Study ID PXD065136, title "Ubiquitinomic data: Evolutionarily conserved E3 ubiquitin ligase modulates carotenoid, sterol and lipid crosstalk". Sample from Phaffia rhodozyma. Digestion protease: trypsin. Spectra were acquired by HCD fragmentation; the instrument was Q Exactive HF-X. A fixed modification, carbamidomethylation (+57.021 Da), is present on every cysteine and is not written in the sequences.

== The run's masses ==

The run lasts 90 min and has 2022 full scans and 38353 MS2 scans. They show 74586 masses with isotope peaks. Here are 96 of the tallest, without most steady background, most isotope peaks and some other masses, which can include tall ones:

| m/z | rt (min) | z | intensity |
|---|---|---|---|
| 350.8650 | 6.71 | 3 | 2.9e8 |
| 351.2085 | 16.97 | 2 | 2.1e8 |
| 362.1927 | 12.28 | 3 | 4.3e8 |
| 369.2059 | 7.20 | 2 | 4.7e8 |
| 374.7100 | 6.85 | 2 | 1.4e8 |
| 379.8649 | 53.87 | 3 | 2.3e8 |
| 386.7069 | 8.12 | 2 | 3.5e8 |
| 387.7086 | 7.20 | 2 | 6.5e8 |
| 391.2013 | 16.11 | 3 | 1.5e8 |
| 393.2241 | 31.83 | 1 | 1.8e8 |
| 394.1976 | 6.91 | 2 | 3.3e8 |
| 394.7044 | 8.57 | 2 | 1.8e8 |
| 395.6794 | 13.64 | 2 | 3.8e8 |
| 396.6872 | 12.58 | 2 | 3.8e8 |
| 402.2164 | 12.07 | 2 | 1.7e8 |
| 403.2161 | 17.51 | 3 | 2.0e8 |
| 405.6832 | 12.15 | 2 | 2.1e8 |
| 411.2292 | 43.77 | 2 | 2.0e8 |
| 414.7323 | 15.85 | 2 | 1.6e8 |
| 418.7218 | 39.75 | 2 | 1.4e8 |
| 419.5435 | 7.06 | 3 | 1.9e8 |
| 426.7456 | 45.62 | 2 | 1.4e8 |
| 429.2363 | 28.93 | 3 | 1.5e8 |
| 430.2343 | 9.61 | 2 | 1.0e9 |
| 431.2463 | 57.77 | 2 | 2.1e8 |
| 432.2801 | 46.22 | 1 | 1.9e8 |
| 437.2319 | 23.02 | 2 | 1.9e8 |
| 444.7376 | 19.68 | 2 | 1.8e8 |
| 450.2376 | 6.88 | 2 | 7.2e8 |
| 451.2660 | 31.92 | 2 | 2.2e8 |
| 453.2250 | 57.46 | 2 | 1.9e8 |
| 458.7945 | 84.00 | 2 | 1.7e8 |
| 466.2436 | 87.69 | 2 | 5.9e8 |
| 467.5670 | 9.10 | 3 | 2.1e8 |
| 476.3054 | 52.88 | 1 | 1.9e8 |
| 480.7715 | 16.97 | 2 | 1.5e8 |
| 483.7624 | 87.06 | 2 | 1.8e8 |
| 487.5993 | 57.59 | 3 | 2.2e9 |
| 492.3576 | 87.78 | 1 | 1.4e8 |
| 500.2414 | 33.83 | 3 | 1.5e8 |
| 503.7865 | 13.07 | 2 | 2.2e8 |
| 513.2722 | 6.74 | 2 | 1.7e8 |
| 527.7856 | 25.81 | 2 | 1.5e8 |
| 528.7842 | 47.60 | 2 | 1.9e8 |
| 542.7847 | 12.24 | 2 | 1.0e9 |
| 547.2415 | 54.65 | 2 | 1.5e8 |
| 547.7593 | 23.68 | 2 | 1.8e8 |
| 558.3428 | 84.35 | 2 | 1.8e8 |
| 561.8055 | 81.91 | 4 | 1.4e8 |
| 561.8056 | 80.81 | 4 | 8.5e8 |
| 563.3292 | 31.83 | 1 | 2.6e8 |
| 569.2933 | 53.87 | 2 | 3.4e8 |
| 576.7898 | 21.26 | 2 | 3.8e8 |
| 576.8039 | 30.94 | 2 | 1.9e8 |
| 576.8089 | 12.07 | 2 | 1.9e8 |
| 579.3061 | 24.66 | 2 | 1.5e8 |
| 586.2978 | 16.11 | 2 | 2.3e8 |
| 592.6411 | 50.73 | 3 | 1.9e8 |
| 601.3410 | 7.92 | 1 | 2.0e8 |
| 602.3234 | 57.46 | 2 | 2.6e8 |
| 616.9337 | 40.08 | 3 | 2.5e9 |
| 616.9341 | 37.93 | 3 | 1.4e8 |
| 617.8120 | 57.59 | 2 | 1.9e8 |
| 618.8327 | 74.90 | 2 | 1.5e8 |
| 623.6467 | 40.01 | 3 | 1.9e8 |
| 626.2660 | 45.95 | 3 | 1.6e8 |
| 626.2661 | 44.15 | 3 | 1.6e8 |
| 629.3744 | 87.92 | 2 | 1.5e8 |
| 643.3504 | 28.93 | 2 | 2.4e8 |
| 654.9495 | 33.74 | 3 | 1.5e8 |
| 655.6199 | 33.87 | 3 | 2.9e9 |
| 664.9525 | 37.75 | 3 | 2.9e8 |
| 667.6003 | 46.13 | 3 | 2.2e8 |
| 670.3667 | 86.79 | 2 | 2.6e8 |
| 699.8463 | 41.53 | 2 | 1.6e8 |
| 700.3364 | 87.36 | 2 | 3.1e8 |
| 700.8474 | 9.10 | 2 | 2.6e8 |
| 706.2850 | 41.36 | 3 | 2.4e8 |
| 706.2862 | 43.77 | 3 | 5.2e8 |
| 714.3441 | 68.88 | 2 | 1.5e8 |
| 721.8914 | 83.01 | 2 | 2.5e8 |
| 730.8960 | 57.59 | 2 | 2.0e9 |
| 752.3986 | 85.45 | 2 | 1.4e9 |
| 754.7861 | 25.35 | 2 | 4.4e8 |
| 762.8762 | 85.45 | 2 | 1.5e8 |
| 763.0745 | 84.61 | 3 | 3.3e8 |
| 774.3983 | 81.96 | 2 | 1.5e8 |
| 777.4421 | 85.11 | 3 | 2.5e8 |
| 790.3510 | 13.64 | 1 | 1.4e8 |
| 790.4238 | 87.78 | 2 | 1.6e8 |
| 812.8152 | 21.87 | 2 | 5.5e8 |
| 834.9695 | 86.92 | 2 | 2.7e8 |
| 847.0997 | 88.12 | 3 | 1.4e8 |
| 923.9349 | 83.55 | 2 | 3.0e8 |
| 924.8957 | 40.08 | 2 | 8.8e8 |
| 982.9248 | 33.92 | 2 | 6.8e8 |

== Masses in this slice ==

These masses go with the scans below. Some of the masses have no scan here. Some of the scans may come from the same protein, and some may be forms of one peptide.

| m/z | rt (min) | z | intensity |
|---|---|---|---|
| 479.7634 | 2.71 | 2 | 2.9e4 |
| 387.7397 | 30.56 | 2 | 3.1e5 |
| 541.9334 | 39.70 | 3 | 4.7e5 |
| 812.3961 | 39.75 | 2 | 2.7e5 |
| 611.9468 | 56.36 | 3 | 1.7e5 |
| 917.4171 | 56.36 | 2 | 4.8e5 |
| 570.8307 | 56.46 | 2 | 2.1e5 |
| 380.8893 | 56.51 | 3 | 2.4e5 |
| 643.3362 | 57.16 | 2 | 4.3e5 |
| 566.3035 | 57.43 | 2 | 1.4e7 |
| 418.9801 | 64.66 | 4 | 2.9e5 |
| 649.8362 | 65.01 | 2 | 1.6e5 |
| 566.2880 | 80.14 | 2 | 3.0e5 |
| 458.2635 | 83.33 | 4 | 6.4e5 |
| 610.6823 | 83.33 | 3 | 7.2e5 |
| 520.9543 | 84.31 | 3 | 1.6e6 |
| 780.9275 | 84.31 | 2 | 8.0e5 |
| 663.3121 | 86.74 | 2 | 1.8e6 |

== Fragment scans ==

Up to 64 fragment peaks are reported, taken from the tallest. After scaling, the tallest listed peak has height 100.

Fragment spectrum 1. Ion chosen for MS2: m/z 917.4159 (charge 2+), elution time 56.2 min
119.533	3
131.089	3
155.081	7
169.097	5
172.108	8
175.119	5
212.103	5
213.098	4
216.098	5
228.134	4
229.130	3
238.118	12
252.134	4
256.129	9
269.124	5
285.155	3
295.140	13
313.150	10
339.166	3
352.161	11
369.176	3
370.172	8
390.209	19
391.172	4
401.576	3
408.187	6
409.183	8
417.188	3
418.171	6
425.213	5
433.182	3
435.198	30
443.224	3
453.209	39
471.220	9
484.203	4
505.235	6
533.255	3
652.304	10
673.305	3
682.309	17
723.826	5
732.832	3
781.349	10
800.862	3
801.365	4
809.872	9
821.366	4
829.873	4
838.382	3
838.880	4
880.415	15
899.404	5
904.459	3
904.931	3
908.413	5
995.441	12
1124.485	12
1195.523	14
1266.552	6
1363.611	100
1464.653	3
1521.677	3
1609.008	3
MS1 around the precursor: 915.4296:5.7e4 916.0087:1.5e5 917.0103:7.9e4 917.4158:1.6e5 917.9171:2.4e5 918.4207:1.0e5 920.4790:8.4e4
Leading candidate: TGGPGTPAAEDVEFDTNR
How sure: 0.99
Lower-ranked matches: none in contention
Source protein: Phosphatidylserine decarboxylase proenzyme 1, mitochondrial (PSD1, A0A0F7SP98, Phaffia rhodozyma)
Assigned peaks: y_12 at 1363.611, b_6-H2O at 453.209, y_3 at 390.209, y_12 2+ at 682.309, y_7 at 880.415, y_10 at 1195.523, b_4-H2O at 295.140, int. PGT-H2O at 238.118, y_9 at 1124.485, y_8 at 995.441, b_5-H2O at 352.161, y_6 at 781.349, b_4 at 313.150, y_5 at 652.304, int. PGT at 256.129, b_6 at 471.220, y_15 2+ at 809.872, b_5 at 370.172, int. GP at 155.081, y_11 at 1266.552, y_4 at 505.235, prec-H2O 2+ at 908.413, y_13-H2O 2+ at 723.826, int. PA at 169.097, b_3 at 216.098, int. GGP at 212.103, y_1 at 175.119, int. GGPG at 269.124, y_15-H2O 2+ M+1 at 801.365, y_16-NH3 2+ at 829.873, int. PAAED at 484.203, y_16 2+ M+1 at 838.880, y_12-H2O 2+ at 673.305, y_14 at 1521.677, y_15-H2O 2+ at 800.862, y_13 at 1464.653, a_4 at 285.155, int. PAAE at 369.176, y_16 2+ at 838.382, y_13 2+ at 732.832, a_6 at 443.224

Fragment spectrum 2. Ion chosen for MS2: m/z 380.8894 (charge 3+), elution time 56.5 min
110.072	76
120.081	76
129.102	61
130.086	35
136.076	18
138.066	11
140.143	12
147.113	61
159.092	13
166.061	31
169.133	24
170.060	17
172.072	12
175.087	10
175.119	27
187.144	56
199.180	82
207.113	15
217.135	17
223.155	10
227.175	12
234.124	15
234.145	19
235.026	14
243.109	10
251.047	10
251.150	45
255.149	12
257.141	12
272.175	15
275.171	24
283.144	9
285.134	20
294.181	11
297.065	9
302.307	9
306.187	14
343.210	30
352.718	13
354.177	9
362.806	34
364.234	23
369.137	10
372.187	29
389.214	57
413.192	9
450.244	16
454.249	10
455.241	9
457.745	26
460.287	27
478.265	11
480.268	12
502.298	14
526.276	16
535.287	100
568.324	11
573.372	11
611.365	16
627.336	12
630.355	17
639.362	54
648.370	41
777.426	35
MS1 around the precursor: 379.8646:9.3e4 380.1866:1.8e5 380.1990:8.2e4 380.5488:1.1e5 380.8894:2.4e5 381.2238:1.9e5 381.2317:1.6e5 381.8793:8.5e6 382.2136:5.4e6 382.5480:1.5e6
Leading candidate: LLHFGAINGAK
How sure: 0.99
Lower-ranked matches: none in contention
Source protein: Phosphatidylserine decarboxylase proenzyme 1, mitochondrial (PSD1, A0A0F7SP98, Phaffia rhodozyma)
Assigned peaks: a_2 at 199.180, imm. H at 110.072, imm. F at 120.081, y_1-H2O at 129.102, y_1 at 147.113, y_4 at 389.214, b_6 at 639.362, y_1-NH3 at 130.086, y_8 at 777.426, y_4-NH3 at 372.187, y_9 2+ at 457.745, y_3 at 275.171, b_3 at 364.234, y_7 at 630.355, a_6 at 611.365, y_5 at 502.298, b_2 at 227.175, b_5 at 568.324, int. NGA at 243.109, int. LHFG at 455.241, int. HFGA at 413.192

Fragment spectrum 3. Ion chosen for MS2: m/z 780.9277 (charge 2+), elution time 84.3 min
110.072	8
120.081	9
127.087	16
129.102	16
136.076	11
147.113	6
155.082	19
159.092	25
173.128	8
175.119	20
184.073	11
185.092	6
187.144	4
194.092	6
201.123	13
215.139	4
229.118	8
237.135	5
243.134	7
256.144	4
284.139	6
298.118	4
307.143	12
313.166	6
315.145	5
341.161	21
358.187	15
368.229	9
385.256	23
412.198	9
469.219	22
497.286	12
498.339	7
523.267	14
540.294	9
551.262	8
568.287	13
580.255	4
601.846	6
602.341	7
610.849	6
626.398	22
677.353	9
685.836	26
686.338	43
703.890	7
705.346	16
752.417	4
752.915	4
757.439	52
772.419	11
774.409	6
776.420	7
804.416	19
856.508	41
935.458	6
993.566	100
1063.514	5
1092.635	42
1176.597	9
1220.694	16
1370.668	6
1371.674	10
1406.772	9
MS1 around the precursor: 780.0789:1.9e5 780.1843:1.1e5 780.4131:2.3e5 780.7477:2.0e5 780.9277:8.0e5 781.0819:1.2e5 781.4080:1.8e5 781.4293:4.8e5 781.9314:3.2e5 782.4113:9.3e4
Leading candidate: GPWQVHVMGALPLR
How sure: 0.99
Lower-ranked matches: none in contention
Source protein: Phosphatidylserine decarboxylase proenzyme 1, mitochondrial (PSD1, A0A0F7SP98, Phaffia rhodozyma)
Assigned peaks: y_9 at 993.566, y_7 at 757.439, y_10 at 1092.635, y_8 at 856.508, imm. W at 159.092, y_3 at 385.256, y_6 at 626.398, b_4 at 469.219, b_3 at 341.161, y_1 at 175.119, b_7 at 804.416, b_2 at 155.082, a_2 at 127.087, b_6 at 705.346, y_11 at 1220.694, b_5 at 568.287, y_9 2+ at 497.286, prec-NH3 2+ at 772.419, int. PWQ at 412.198, y_3-NH3 at 368.229, a_6 at 677.353, y_12 at 1406.772, b_11 at 1176.597, a_5 at 540.294, b_5-NH3 at 551.262, imm. H at 110.072, y_12 2+ at 703.890, y_4 at 498.339, a_7 at 776.420, y_11-NH3 2+ at 602.341, int. PW at 284.139, b_8 at 935.458, a_3 at 313.166, y_11 2+ at 610.849, int. VH at 237.135, b_10 at 1063.514, int. WQ at 315.145, y_13 2+ M+1 at 752.915, y_13 2+ at 752.417, int. PW-CO at 256.144

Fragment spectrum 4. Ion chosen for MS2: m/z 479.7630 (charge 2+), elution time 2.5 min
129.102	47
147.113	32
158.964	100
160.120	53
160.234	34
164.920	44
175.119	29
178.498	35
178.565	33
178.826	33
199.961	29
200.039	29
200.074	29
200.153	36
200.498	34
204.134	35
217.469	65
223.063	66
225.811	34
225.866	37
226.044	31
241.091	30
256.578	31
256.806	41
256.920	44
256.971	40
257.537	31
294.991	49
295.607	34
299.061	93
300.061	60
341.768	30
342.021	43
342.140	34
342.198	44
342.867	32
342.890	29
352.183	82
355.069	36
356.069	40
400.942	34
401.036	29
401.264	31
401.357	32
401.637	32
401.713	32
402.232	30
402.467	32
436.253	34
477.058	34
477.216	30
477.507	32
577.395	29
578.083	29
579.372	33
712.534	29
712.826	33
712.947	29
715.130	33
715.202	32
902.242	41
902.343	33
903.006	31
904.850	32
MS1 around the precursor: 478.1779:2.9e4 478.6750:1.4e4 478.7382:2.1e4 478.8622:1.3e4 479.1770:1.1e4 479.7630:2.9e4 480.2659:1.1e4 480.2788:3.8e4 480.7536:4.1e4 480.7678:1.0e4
Leading candidate: no peptide assigned

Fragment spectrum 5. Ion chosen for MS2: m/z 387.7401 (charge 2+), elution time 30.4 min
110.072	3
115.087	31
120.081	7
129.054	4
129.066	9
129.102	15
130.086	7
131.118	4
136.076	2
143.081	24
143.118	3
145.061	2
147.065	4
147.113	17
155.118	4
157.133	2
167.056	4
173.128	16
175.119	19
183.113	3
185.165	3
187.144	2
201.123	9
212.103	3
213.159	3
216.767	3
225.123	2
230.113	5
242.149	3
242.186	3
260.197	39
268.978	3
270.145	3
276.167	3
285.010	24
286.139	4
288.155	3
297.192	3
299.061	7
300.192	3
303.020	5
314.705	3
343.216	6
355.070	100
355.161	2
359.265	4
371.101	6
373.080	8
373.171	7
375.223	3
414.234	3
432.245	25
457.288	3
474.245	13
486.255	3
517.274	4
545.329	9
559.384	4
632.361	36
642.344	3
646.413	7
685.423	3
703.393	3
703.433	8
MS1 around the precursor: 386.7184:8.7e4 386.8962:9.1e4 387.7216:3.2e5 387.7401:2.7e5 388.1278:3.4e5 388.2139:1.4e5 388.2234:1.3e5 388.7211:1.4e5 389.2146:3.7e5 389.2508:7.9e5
Leading candidate: AGSSLVLK
How sure: 0.99
Lower-ranked matches: none in contention
Source protein: Glucose-6-phosphate isomerase (A0A0F7SSV6, Phaffia rhodozyma)
Assigned peaks: y_2 at 260.197, y_1 at 147.113, y_1-H2O at 129.102, b_2 at 129.066, y_7 at 703.433, y_6 at 646.413, y_1-NH3 at 130.086, y_7-H2O 2+ at 343.216, y_5 at 559.384, y_3 at 359.265, y_2-H2O at 242.186, y_7-H2O at 685.423, y_6-H2O 2+ at 314.705

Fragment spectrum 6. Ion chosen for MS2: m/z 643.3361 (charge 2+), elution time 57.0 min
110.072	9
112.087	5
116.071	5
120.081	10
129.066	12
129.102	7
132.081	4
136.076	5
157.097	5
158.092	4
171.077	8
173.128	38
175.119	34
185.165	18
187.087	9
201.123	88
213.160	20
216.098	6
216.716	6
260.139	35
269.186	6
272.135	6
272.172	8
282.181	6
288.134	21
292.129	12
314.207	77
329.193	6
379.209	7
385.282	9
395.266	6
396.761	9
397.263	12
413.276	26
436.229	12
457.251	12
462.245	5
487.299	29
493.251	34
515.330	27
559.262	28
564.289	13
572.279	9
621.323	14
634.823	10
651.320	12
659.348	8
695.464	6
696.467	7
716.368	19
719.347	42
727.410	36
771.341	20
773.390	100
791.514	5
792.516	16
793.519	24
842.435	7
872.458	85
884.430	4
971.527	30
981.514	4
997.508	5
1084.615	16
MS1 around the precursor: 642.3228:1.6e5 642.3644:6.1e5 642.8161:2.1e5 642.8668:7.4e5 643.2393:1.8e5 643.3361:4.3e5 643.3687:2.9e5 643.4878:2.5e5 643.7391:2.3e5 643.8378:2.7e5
Leading candidate: TWRDPDLLNR
How sure: 0.99
Lower-ranked matches: none in contention
Source protein: GDP-fucose transporter (A0A0F7SQU7, Phaffia rhodozyma)
Assigned peaks: y_6 at 727.410, a_2 at 260.139, y_1 at 175.119, b_4 at 559.262, y_4 at 515.330, b_2 at 288.134, b_6 at 771.341, prec-NH3 2+ at 634.823, y_7 at 842.435, y_2-NH3 at 272.135, imm. R-NH3 at 112.087, b_8 at 997.508, b_7 at 884.430, y_8-NH3 at 981.514, y_1-NH3 at 158.092
Probably co-isolated: TVLVVGGGDGGVVR (2+), giving b_2 at 201.123, b_3 at 314.207, b_4 at 413.276, y_5 at 487.299, y_7 at 659.348, y_8 at 716.368, y_9 at 773.390, y_10 at 872.458, y_11 at 971.527, y_12 at 1084.615

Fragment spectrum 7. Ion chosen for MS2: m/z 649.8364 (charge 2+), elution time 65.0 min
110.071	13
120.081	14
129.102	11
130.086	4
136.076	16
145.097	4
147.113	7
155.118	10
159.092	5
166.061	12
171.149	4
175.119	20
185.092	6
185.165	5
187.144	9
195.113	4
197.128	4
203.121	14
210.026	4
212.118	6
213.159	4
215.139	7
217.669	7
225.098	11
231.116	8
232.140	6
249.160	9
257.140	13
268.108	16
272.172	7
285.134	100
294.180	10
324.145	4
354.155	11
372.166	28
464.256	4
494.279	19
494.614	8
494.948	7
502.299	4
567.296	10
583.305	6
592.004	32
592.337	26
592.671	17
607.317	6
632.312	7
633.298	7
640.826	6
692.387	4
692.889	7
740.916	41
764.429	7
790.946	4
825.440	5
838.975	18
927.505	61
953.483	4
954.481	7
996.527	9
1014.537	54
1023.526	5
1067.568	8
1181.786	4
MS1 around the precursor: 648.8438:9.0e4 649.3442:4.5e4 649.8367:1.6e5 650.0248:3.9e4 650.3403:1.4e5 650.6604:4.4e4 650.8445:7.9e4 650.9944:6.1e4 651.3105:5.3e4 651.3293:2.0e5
Leading candidate: FHSPAAWVVER
How sure: 0.75
Lower-ranked matches: none in contention
Source protein: Phosphatidylserine decarboxylase proenzyme 1, mitochondrial (PSD1, A0A0F7SP98, Phaffia rhodozyma), if the peptide is right
Assigned peaks: b_2 at 285.134, y_8 at 927.505, y_9 at 1014.537, b_3 at 372.166, y_1 at 175.119, imm. F at 120.081, a_2 at 257.140, imm. H at 110.071, b_3-H2O at 354.155, int. HS at 225.098, y_10-H2O 2+ at 567.296, y_9-H2O at 996.527, int. SP at 185.092, prec-H2O 2+ at 640.826, imm. W at 159.092, y_4 at 502.299, y_8 2+ at 464.256

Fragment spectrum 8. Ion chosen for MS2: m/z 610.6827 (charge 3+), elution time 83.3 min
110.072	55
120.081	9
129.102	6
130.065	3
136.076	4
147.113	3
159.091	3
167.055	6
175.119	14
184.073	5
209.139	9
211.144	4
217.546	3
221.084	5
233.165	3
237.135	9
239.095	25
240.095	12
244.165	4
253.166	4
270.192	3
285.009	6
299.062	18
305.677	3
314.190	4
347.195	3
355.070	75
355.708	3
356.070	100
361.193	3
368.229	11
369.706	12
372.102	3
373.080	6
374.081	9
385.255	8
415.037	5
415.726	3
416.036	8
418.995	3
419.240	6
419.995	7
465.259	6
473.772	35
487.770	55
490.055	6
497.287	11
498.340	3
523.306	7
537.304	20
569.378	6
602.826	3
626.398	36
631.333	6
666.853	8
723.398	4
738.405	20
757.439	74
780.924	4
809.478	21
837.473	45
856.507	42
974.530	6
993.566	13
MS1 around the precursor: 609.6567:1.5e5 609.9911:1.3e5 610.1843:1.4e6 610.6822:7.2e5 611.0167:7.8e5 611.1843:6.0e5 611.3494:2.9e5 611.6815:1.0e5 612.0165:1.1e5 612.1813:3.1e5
Against scan 3, this peptide measures about 269.19 Da heavier. Shared peaks include that scan's y_1, y_3, y_4, y_6, y_7, y_8, y_9 and y_9 2+. Moved by the same mass: that scan's b_4 to 738.405 (b_6 here), b_5 to 837.473 (b_7 here), b_6 to 974.530 (b_8 here).
Leading candidate: LRGPWQVHVMGALPLR
How sure: 0.99
Lower-ranked matches: none in contention
Source protein: Phosphatidylserine decarboxylase proenzyme 1, mitochondrial (PSD1, A0A0F7SP98, Phaffia rhodozyma)
Assigned peaks: y_7 at 757.439, b_8 2+ at 487.770, imm. H at 110.072, b_7 at 837.473, y_8 at 856.507, y_6 at 626.398, a_7 at 809.478, b_9 2+ at 537.304, b_6 at 738.405, y_1 at 175.119, y_9 at 993.566, b_6 2+ at 369.706, y_9 2+ at 497.287, y_3-NH3 at 368.229, int. VH at 237.135, int. VH-CO at 209.139, b_12 2+ at 666.853, y_3 at 385.255, y_5 at 569.378, b_8 at 974.530, b_7 2+ at 419.240, b_11 2+ at 631.333, int. LP at 211.144, b_2-NH3 at 253.166, y_14 2+ at 780.924, b_13 2+ at 723.398, b_5 2+ at 305.677, y_4 at 498.340, imm. W at 159.091, b_2 at 270.192, b_10 2+ at 602.826, b_6-NH3 2+ at 361.193

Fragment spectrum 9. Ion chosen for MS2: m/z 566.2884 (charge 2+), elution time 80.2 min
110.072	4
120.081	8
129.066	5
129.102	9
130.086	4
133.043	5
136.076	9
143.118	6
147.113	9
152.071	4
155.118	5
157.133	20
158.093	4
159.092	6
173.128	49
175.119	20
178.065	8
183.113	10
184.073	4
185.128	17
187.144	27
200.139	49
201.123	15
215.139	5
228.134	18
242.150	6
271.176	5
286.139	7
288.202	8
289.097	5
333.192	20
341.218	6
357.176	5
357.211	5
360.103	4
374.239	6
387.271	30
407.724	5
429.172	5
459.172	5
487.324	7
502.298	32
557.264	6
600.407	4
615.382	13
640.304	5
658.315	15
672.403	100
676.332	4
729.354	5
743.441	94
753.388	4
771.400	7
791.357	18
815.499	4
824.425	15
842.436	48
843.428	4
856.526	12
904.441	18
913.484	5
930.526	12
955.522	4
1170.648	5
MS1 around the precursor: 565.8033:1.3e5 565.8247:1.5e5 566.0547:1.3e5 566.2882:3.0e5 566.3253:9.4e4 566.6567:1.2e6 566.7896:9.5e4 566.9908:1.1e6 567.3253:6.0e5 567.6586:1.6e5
Leading candidate: NLIDEDVWK
How sure: 0.99
Lower-ranked matches: none in contention
Source protein: Glucose-6-phosphate isomerase (A0A0F7SSV6, Phaffia rhodozyma)
Assigned peaks: a_2 at 200.139, y_2 at 333.192, b_2 at 228.134, y_7 at 904.441, y_6 at 791.357, y_5-H2O at 658.315, y_1-H2O at 129.102, y_1 at 147.113, imm. W at 159.092, b_3 at 341.218, y_5 at 676.332, y_1-NH3 at 130.086
Probably co-isolated: SLDNTLLNLK (2+), giving b_2 at 201.123, y_3 at 374.239, y_4 at 487.324, y_5 at 600.407, y_7 at 815.499, y_8 at 930.526

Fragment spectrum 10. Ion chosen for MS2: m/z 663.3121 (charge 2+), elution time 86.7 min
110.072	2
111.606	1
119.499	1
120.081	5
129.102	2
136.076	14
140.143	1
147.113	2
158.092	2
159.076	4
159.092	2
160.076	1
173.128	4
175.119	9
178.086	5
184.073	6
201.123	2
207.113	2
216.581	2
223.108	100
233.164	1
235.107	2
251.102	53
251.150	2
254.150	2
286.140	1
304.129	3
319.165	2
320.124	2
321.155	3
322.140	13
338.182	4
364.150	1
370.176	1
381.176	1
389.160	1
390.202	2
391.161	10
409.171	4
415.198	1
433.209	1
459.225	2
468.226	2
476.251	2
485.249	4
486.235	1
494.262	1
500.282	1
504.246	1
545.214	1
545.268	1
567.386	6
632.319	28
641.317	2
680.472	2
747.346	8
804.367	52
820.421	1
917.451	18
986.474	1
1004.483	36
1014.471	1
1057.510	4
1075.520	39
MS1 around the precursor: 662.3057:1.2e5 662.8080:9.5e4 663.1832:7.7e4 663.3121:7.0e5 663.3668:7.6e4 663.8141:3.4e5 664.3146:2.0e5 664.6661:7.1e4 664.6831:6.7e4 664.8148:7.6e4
Leading candidate: SYASLGDFFYR
How sure: 0.99
Lower-ranked matches: none in contention
Source protein: Phosphatidylserine decarboxylase proenzyme 1, mitochondrial (PSD1, A0A0F7SP98, Phaffia rhodozyma)
Assigned peaks: a_2 at 223.108, b_2 at 251.102, y_6 at 804.367, y_9 at 1075.520, y_8 at 1004.483, y_4 at 632.319, y_7 at 917.451, imm. Y at 136.076, b_3 at 322.140, b_4-H2O at 391.161, y_1 at 175.119, y_5 at 747.346, imm. F at 120.081, b_4 at 409.171, int. SL-CO at 173.128, int. AS at 159.076, y_2 at 338.182, y_3 at 485.249, y_9-H2O at 1057.510, b_3-H2O at 304.129, y_2-NH3 at 321.155, int. SL at 201.123, int. GDF at 320.124, int. YA-CO at 207.113, y_3-NH3 at 468.226, int. YA at 235.107, y_7 2+ at 459.225, y_1-NH3 at 158.092, y_8-H2O at 986.474, b_5-H2O at 504.246, int. LGDF at 433.209, a_4 at 381.176, int. LGD at 286.140

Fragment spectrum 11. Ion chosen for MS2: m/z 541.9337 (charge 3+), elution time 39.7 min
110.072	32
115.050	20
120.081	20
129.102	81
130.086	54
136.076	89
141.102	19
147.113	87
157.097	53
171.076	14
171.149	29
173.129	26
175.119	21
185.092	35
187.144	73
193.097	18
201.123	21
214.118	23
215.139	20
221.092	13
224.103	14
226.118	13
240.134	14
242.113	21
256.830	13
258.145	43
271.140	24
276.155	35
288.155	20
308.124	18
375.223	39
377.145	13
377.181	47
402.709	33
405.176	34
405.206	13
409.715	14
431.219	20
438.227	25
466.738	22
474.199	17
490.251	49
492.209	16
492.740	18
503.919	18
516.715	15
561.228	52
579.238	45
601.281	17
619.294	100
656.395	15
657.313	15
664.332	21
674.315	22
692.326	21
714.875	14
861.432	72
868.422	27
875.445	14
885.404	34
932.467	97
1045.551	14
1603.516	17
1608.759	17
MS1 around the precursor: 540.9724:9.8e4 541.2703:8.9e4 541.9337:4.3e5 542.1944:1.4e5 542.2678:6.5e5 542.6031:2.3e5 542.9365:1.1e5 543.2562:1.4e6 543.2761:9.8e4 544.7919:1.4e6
Leading candidate: PSGYSSLAK[+114.0429]EDVEK
How sure: 0.99
Lower-ranked matches: none in contention
Source protein: GDP-fucose transporter (A0A0F7SQU7, Phaffia rhodozyma)
Assigned peaks: y_5 at 619.294, y_7 at 932.467, imm. Y at 136.076, y_1 at 147.113, y_1-H2O at 129.102, y_6 at 861.432, y_1-NH3 at 130.086, a_2 at 157.097, b_6-H2O at 561.228, y_4 at 490.251, a_4 at 377.181, b_6 at 579.238, y_2-H2O at 258.145, y_3 at 375.223, y_2 at 276.155, b_2 at 185.092, b_4 at 405.176, int. SL-CO at 173.129, a_3 at 214.118, y_7 2+ at 466.738, b_7-H2O at 674.315, b_7 at 692.326, b_3 at 242.113, int. SL at 201.123, a_7 at 664.332, int. SSL at 288.155, y_6 2+ at 431.219, int. SGY at 308.124, int. GY-CO at 193.097, y_5-H2O at 601.281, b_5-H2O at 474.199, b_5 at 492.209, b_3-H2O at 224.103, y_8 at 1045.551, int. GY at 221.092

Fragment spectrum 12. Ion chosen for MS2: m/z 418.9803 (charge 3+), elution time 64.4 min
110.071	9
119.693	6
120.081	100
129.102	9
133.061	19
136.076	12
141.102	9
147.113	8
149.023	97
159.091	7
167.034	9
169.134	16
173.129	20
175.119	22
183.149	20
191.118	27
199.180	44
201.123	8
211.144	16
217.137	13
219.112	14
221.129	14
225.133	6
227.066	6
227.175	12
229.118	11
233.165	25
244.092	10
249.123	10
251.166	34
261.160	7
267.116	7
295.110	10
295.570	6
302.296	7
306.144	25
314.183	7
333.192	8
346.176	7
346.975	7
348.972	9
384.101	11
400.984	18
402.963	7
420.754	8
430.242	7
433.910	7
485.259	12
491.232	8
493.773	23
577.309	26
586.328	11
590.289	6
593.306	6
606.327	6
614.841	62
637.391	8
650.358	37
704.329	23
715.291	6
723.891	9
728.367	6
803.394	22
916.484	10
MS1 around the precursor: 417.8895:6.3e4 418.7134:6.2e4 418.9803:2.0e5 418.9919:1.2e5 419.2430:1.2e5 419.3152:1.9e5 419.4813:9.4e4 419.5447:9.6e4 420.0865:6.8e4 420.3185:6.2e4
Leading candidate: none found

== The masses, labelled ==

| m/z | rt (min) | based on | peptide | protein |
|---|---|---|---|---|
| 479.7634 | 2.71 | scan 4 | unlabelled | - |
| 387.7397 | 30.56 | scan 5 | AGSSLVLK | Glucose-6-phosphate isomerase (A0A0F7SSV6) |
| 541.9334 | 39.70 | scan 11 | PSGYSSLAK[+114.0429]EDVEK | GDP-fucose transporter (A0A0F7SQU7) |
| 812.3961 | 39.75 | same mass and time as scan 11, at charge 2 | PSGYSSLAK[+114.0429]EDVEK | GDP-fucose transporter (A0A0F7SQU7) |
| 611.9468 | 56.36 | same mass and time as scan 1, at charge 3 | TGGPGTPAAEDVEFDTNR | PSD1 |
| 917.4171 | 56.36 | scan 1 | TGGPGTPAAEDVEFDTNR | PSD1 |
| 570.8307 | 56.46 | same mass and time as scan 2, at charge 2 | LLHFGAINGAK | PSD1 |
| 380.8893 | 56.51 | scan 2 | LLHFGAINGAK | PSD1 |
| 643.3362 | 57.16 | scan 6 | TWRDPDLLNR | GDP-fucose transporter (A0A0F7SQU7) |
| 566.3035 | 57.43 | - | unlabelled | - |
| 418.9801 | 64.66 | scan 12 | unlabelled | - |
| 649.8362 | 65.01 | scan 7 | FHSPAAWVVER (uncertain) | PSD1, if the peptide is right |
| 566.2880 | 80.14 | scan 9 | NLIDEDVWK | Glucose-6-phosphate isomerase (A0A0F7SSV6) |
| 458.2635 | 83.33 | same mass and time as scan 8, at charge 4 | LRGPWQVHVMGALPLR | PSD1 |
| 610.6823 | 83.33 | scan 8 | LRGPWQVHVMGALPLR | PSD1 |
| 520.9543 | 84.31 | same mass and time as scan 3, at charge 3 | GPWQVHVMGALPLR | PSD1 |
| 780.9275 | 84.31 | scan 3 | GPWQVHVMGALPLR | PSD1 |
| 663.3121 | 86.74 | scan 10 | SYASLGDFFYR | PSD1 |

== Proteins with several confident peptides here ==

- Scans 1, 2, 3, 8 and 10: 5 peptides of Phosphatidylserine decarboxylase proenzyme 1, mitochondrial (PSD1, A0A0F7SP98, Phaffia rhodozyma). These scans cover residues 205-220, 264-274, 296-306 and 324-341 of its 620 residues. Scan 7 may belong here too.
- Scans 5 and 9: 2 peptides of Glucose-6-phosphate isomerase (A0A0F7SSV6, Phaffia rhodozyma). These scans cover residues 21-28 and 64-72 of its 553 residues.
- Scans 6 and 11: 2 peptides of GDP-fucose transporter (A0A0F7SQU7, Phaffia rhodozyma). These scans cover residues 262-271 and 358-371 of its 381 residues.